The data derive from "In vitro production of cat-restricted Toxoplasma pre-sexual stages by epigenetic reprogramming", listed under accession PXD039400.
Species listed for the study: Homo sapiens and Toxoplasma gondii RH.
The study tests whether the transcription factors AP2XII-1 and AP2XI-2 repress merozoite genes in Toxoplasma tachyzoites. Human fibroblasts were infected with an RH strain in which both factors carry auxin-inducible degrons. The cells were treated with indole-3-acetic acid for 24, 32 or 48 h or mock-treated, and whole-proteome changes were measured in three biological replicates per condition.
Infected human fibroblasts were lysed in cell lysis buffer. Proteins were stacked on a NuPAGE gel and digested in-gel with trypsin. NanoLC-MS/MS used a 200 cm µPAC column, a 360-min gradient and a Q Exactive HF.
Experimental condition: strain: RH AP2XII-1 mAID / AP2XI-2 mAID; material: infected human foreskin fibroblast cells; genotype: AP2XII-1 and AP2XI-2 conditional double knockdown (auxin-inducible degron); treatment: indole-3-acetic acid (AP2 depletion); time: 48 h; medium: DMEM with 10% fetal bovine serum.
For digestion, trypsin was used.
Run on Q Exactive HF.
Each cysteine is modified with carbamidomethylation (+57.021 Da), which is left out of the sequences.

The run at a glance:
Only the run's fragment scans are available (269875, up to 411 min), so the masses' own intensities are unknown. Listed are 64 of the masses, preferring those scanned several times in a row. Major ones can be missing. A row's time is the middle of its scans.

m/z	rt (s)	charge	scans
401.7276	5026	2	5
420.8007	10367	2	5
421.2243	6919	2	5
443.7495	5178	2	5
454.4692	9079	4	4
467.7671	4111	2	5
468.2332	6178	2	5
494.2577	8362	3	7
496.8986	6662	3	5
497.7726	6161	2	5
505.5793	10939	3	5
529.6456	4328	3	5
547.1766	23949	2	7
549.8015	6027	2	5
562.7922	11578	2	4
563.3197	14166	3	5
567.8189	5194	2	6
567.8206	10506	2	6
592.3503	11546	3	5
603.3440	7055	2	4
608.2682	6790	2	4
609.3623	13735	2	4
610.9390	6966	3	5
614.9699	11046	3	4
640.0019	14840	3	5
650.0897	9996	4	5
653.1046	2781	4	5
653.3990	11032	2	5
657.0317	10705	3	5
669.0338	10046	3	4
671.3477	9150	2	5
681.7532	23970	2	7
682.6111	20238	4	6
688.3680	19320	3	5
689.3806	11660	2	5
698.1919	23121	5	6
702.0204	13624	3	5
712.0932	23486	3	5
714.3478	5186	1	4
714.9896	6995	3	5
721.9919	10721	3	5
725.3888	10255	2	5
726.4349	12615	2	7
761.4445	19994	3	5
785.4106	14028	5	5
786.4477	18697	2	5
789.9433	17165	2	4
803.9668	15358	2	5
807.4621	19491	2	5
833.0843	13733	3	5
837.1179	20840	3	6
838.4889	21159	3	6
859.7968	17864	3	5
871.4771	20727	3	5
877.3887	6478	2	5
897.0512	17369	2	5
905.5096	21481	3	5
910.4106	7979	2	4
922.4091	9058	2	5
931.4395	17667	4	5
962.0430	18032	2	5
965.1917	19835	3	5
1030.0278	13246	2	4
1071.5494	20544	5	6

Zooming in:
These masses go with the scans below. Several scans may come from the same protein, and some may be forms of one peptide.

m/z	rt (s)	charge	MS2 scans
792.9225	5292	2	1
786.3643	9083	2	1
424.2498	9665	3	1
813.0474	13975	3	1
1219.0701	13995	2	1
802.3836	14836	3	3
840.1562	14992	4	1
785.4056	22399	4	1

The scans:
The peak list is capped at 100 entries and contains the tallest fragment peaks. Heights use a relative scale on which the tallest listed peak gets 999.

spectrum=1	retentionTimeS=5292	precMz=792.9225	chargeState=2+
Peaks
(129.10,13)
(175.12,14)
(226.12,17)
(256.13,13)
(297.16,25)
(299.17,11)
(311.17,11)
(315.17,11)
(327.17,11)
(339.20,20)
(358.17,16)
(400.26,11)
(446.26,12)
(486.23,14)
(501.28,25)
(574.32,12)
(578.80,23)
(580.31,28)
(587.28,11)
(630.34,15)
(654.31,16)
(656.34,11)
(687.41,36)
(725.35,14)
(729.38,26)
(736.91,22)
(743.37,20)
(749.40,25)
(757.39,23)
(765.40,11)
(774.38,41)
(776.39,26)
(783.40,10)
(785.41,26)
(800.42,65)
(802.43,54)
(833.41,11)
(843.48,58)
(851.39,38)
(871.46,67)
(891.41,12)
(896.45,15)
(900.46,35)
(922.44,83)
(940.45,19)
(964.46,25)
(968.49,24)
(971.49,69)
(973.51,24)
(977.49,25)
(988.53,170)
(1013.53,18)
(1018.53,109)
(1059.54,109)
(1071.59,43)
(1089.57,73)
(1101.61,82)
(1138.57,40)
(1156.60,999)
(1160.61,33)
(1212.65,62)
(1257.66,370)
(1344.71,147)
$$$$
Possible sequences:
#1 TPGAPAAFAAVEPATGR with an M+1 precursor (highly likely)
Source protein: Serine/threonine-protein phosphatase 2A activator (BN1205_032060, B9QGP5, Toxoplasma gondii)
Fragment assignments: {"y1": 175.12, "internal PGA": 226.12, "b3": 256.13, "internal GAPA": 297.16, "a4": 299.17, "internal APAA": 311.17, "b4": 327.17, "y5": 501.28, "y14-17^2": 656.34, "y7": 729.38, "precursor-18^2": 783.40, "y8": 800.42, "y9": 871.46, "y10": 1018.53, "y11": 1089.57, "y12": 1160.61, "y13": 1257.66}

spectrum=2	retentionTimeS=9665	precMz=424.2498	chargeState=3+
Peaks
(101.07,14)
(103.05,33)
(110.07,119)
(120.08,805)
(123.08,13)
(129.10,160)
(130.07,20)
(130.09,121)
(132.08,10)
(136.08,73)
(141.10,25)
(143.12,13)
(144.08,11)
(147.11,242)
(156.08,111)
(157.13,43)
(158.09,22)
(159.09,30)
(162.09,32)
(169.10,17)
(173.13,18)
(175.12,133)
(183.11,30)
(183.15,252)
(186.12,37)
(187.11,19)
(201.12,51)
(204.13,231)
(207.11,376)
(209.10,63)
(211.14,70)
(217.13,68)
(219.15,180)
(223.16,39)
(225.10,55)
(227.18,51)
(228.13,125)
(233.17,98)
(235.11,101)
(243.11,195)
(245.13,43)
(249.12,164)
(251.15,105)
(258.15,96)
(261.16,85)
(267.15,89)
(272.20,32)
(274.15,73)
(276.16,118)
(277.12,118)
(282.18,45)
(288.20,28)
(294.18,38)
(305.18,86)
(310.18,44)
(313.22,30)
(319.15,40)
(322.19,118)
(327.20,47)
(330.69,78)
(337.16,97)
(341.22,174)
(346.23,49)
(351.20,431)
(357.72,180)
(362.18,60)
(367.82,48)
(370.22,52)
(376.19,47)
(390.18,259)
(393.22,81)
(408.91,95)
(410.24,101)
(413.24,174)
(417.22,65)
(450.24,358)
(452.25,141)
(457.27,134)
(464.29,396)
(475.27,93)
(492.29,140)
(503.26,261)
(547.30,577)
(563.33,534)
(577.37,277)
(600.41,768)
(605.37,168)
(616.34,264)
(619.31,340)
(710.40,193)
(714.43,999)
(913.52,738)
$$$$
Possible sequences:
#1 FPIAQHLLFGK (almost certain)
Source protein: Serine/threonine-protein phosphatase 2A activator (BN1205_032060, B9QGP5, Toxoplasma gondii)
Fragment assignments: {"imm Q": 101.07, "imm H": 110.07, "imm F": 120.08, "y1-18": 129.10, "y1-17": 130.09, "y1": 147.11, "y2-18": 186.12, "y2-17": 187.11, "y2": 204.13, "a2": 217.13, "b2": 245.13, "internal PIA": 282.18, "y8^3": 305.18, "internal AQH": 337.16, "y3": 351.20, "y6^2": 357.72, "internal PIAQ": 410.24, "y7-17^2": 413.24, "internal IAQH": 450.24, "b8-17^2": 452.25, "y8^2": 457.27, "y4": 464.29, "internal QHLL": 492.29, "internal PIAQH": 547.30, "y5": 577.37, "y6": 714.43, "y8": 913.52}

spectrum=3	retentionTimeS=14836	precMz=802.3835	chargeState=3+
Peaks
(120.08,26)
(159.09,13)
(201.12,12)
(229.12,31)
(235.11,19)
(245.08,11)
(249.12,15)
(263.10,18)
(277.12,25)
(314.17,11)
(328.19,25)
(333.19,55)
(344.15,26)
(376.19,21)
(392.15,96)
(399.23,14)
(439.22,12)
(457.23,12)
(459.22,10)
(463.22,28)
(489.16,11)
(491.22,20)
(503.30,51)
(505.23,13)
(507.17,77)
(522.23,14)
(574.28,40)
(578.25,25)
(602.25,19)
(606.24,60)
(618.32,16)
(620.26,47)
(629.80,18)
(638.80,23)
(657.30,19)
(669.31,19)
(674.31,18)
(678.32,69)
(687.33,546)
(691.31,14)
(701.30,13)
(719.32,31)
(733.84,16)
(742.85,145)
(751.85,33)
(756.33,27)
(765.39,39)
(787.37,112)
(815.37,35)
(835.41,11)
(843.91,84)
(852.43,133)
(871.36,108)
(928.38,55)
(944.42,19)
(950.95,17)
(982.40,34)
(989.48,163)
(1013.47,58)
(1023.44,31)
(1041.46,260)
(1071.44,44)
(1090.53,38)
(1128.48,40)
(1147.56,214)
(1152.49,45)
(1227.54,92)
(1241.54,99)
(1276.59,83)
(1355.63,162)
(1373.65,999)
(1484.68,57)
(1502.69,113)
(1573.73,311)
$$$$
Possible sequences:
#1 IDFEDVIAEPEGTHSFDGIWK (almost certain)
Source protein: Caveolin-1 (CAV1, Q03135, Homo sapiens)
Fragment assignments: {"imm F": 120.08, "imm W": 159.09, "a2": 201.12, "b2": 229.12, "internal SF": 235.11, "internal ED": 245.08, "internal FE-28": 249.12, "internal DF": 263.10, "internal FE": 277.12, "internal IAE": 314.17, "internal DVI": 328.19, "y2": 333.19, "internal EDV": 344.15, "b3": 376.19, "internal DFE": 392.15, "internal DVIA": 399.23, "internal EDVI": 457.23, "internal FEDV": 491.22, "y4": 503.30, "b4": 505.23, "internal DFED": 507.17, "internal PEGTH": 522.23, "y10^2": 574.28, "b5-18": 602.25, "y5": 618.32, "b5": 620.26, "y11-18^2": 629.80, "y11^2": 638.80, "y12-18^2": 678.32, "y12^2": 687.33, "b6-18": 701.30, "b6": 719.32, "y13-18^2": 742.85, "y13^2": 751.85, "y6": 765.39, "y14^2": 787.37, "y7-17": 835.41, "y15^2": 843.91, "y7": 852.43, "y17^2": 950.95, "y8": 989.48, "y9": 1090.53, "y10": 1147.56, "y11": 1276.59, "y12-18": 1355.63, "y12": 1373.65, "y13-18": 1484.68, "y13": 1502.69, "y14": 1573.73}

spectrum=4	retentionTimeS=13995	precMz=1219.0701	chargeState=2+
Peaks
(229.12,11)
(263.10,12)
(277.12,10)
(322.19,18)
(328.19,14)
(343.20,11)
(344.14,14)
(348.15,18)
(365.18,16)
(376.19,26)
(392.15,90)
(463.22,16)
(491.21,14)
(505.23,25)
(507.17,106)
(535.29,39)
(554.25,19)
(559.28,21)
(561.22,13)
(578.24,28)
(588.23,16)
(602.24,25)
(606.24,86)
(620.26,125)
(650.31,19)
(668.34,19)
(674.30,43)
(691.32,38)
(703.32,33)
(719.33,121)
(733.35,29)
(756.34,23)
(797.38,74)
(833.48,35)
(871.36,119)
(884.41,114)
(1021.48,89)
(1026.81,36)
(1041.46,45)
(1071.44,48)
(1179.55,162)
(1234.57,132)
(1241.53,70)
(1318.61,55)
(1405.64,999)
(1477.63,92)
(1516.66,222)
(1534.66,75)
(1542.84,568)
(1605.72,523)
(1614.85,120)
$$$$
Compared with scan 3, the neutral mass is about 32.00 Da heavier. Recurring here: that scan's b2, b3, b4, b5 and b6. Shifted by that mass: scan 3's y2 to 365.18, y4 to 535.29, y5 to 650.31, y6 to 797.38, y7 to 884.41.
Possible sequences:
#1 IDFEDVIAEPEGTHSFDGIW[+31.9898]K (highly likely)
Source protein: Caveolin-1 (CAV1, Q03135, Homo sapiens)
Fragment assignments: {"b2": 229.12, "internal DF": 263.10, "internal FE": 277.12, "internal DVI": 328.19, "internal EDV": 344.14, "y2-17": 348.15, "y2": 365.18, "b3": 376.19, "internal DFE": 392.15, "internal FEDV": 491.21, "b4": 505.23, "internal DFED": 507.17, "y4": 535.29, "b5-18": 602.24, "b5": 620.26, "y5": 650.31, "y12^2": 703.32, "b6": 719.33, "y6": 797.38, "y7": 884.41, "y8": 1021.48, "y10": 1179.55, "y12": 1405.64, "y13-18": 1516.66, "y13": 1534.66, "y14": 1605.72}

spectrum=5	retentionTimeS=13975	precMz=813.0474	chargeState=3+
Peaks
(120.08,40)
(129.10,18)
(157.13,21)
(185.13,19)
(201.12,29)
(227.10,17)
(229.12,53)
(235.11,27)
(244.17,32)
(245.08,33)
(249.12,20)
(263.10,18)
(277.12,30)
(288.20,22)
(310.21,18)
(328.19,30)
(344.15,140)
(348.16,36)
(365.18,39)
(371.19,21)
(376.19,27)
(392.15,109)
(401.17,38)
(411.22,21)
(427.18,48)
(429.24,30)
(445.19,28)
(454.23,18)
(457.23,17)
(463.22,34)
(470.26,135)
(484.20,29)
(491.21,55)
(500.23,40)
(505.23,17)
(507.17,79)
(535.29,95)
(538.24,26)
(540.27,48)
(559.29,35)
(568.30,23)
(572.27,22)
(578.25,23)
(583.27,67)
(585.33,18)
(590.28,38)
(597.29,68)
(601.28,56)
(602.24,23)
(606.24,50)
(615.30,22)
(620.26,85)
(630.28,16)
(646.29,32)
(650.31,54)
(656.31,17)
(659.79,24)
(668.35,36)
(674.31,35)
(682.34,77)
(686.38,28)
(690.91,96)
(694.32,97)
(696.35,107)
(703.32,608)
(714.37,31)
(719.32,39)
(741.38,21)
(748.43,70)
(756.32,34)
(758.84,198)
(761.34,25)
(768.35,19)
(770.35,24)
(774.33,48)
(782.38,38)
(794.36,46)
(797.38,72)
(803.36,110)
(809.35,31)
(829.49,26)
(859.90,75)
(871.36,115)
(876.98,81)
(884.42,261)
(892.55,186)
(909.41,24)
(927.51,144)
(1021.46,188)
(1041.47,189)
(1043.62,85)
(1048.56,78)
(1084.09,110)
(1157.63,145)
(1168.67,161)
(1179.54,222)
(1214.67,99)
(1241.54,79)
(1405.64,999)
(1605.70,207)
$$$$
Same neutral mass as scan 4, in a different charge state and at about the same time. The peaks in common include that scan's y4, y5, y6, y7, y10, y12, y12^2 and y14.
Possible sequences:
#1 IDFEDVIAEPEGTHSFDGIW[+31.9898]K (highly likely)
Source protein: Caveolin-1 (CAV1, Q03135, Homo sapiens)
Fragment assignments: {"imm F": 120.08, "y1-18": 129.10, "internal IA-28": 157.13, "internal IA": 185.13, "a2": 201.12, "internal EP": 227.10, "b2": 229.12, "internal SF": 235.11, "internal ED": 245.08, "internal FE-28": 249.12, "internal DF": 263.10, "internal FE": 277.12, "internal DVI": 328.19, "internal EDV": 344.15, "y2-17": 348.16, "y2": 365.18, "b3": 376.19, "internal DFE": 392.15, "internal IAEP": 411.22, "internal AEPE": 427.18, "internal EDVI": 457.23, "internal FEDV": 491.21, "b4": 505.23, "internal DFED": 507.17, "y4": 535.29, "y10^2": 590.28, "b5-18": 602.24, "b5": 620.26, "y11-17^2": 646.29, "y5": 650.31, "y12-18^2": 694.32, "y12^2": 703.32, "b6": 719.32, "y13-18^2": 758.84, "b14-18^2": 768.35, "y14-18^2": 794.36, "y6": 797.38, "y14^2": 803.36, "y15^2": 859.90, "y7": 884.42, "y10": 1179.54, "y12": 1405.64, "y14": 1605.70}

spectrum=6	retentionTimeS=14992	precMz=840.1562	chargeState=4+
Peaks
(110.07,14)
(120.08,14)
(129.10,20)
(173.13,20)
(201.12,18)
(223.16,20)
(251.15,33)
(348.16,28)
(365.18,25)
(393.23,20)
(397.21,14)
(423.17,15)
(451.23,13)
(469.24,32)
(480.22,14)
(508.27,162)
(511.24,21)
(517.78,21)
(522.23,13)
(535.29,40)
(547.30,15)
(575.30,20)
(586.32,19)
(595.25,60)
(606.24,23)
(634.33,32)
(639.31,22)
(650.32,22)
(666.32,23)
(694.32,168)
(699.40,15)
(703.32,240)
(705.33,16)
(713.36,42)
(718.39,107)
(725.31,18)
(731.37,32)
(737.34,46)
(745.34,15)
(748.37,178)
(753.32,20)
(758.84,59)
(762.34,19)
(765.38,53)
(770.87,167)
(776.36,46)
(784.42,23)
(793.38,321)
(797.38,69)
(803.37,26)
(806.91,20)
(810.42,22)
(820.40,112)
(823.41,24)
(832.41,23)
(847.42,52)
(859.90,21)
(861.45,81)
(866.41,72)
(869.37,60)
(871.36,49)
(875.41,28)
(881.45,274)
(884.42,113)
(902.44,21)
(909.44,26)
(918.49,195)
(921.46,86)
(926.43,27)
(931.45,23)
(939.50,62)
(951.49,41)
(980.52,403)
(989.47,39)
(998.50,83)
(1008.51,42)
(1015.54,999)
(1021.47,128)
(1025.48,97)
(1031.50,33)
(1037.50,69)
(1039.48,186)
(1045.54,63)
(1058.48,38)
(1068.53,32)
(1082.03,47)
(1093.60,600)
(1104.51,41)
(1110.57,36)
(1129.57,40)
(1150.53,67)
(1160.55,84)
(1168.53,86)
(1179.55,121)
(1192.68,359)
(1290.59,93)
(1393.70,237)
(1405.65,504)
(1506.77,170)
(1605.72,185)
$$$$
Compared with scan 4, the neutral mass is about 920.47 Da heavier. Recurring here: that scan's y5, y6, y7, y8, y10, y12, y12^2 and y14.
Possible sequences:
#1 HLNDDVVKIDFEDVIAEPEGTHSFDGIW[+31.9898]K (highly likely)
Source protein: Caveolin-1 (CAV1, Q03135, Homo sapiens)
Fragment assignments: {"imm H": 110.07, "imm F": 120.08, "y1-18": 129.10, "a2": 223.16, "b2": 251.15, "y2-17": 348.16, "y2": 365.18, "b4": 480.22, "y8^2": 511.24, "b9^2": 517.78, "internal PEGTH": 522.23, "y4": 535.29, "b10^2": 575.30, "b5": 595.25, "y5": 650.32, "a6": 666.32, "b6": 694.32, "y12^2": 703.32, "b12^2": 713.36, "y13-18^2": 758.84, "b13-17^2": 762.34, "b13^2": 770.87, "b7-17": 776.36, "b7": 793.38, "y6": 797.38, "y14^2": 803.37, "b14^2": 820.40, "y15^2": 859.90, "y7-18": 866.41, "y7": 884.42, "y16^2": 909.44, "y8": 1021.47, "y9-18": 1104.51, "b21-17^2": 1160.55, "y10": 1179.55, "y11-18": 1290.59, "y12": 1405.65, "y14": 1605.72}

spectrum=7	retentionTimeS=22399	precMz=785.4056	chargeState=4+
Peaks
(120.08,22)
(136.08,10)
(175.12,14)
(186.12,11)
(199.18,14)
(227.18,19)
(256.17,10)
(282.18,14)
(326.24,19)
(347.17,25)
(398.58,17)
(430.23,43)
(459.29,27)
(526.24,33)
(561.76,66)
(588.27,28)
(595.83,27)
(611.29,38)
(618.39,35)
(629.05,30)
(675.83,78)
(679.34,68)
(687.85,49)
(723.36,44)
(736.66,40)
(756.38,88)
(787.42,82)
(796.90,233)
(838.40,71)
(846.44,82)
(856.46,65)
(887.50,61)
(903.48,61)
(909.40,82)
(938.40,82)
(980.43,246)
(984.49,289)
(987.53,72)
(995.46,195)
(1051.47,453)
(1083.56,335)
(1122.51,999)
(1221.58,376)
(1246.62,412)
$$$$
Possible sequences:
#1 ILDEHADDAAAVLLVFAQYVEVCHALQK (almost certain)
Source protein: Serine/threonine-protein phosphatase 2A activator (BN1205_032060, B9QGP5, Toxoplasma gondii)
Fragment assignments: {"imm F": 120.08, "imm Y": 136.08, "a2": 199.18, "b2": 227.18, "internal VLL": 326.24, "internal FAQ": 347.17, "y4": 459.29, "b10^2": 526.24, "b11^2": 561.76, "b12^2": 611.29, "b6": 679.34, "y11^2": 687.85, "y12^2": 723.36, "y6": 756.38, "y13^2": 796.90, "y14^2": 846.44, "b8": 909.40, "b9": 980.43, "y8": 984.49, "b10": 1051.47, "y9": 1083.56, "b11": 1122.51, "b12": 1221.58, "y10": 1246.62}

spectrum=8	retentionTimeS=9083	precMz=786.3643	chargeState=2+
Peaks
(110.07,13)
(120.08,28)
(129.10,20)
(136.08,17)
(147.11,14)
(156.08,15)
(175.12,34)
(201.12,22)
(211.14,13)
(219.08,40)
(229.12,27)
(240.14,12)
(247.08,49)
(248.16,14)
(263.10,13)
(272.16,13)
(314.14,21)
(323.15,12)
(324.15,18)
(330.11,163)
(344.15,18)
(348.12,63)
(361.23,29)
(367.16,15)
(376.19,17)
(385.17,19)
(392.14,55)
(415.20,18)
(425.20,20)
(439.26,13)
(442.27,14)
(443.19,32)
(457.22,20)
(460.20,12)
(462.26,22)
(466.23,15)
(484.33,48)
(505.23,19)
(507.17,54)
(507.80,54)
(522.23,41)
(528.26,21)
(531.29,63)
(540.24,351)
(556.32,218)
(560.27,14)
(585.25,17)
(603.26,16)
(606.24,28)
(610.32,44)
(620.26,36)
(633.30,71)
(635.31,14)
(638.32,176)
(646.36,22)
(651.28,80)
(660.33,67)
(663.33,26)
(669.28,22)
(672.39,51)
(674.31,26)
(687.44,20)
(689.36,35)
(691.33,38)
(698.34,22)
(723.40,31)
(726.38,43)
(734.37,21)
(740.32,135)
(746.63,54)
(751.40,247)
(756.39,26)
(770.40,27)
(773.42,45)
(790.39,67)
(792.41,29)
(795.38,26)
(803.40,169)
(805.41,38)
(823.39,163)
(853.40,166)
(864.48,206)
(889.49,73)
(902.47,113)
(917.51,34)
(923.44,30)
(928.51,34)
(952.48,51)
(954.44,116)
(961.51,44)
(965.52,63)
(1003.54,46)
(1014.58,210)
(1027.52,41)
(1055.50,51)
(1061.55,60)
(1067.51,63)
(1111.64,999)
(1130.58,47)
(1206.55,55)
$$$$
Relative to scan 3, the neutral mass is about 833.41 Da lighter. Recurring here: scan 3's b2, b3, b4 and b5. Moved by the same mass: that scan's y10 to 314.14 (y3 here), y12 to 540.24 (y5 here), y13 to 669.28 (y6 here), y14 to 740.32 (y7 here).
Possible sequences:
#1 IDFEDVIAEPEGTH (almost certain)
Source protein: Caveolin-1 (CAV1, Q03135, Homo sapiens)
Fragment assignments: {"imm H": 110.07, "imm F": 120.08, "y1": 156.08, "a2": 201.12, "b2": 229.12, "y3": 314.14, "b3": 376.19, "y4": 443.19, "b4": 505.23, "y5-18": 522.23, "y5": 540.24, "b5": 620.26, "y6-18": 651.28, "y6": 669.28, "y7": 740.32, "y8": 853.40, "y9": 952.48, "y10": 1067.51}

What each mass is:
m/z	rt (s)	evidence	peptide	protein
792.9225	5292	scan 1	TPGAPAAFAAVEPATGR with an M+1 precursor	Serine/threonine-protein phosphatase 2A activator (B9QGP5)
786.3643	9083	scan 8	IDFEDVIAEPEGTH	CAV1
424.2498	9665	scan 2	FPIAQHLLFGK	Serine/threonine-protein phosphatase 2A activator (B9QGP5)
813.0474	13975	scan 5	IDFEDVIAEPEGTHSFDGIW[+31.9898]K	CAV1
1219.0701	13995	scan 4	IDFEDVIAEPEGTHSFDGIW[+31.9898]K	CAV1
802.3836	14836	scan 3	IDFEDVIAEPEGTHSFDGIWK	CAV1
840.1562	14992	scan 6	HLNDDVVKIDFEDVIAEPEGTHSFDGIW[+31.9898]K	CAV1
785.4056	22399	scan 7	ILDEHADDAAAVLLVFAQYVEVCHALQK	Serine/threonine-protein phosphatase 2A activator (B9QGP5)

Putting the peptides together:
- Scans 1, 2 and 7: 3 peptides of Serine/threonine-protein phosphatase 2A activator (BN1205_032060, B9QGP5, Toxoplasma gondii). These scans cover residues 87-103, 406-433 and 540-550 of its 561 residues.
- Scans 3, 4, 5, 6 and 8: 3 peptides of Caveolin-1 (CAV1, Q03135, Homo sapiens). These scans cover residues 58-86 of its 178 residues.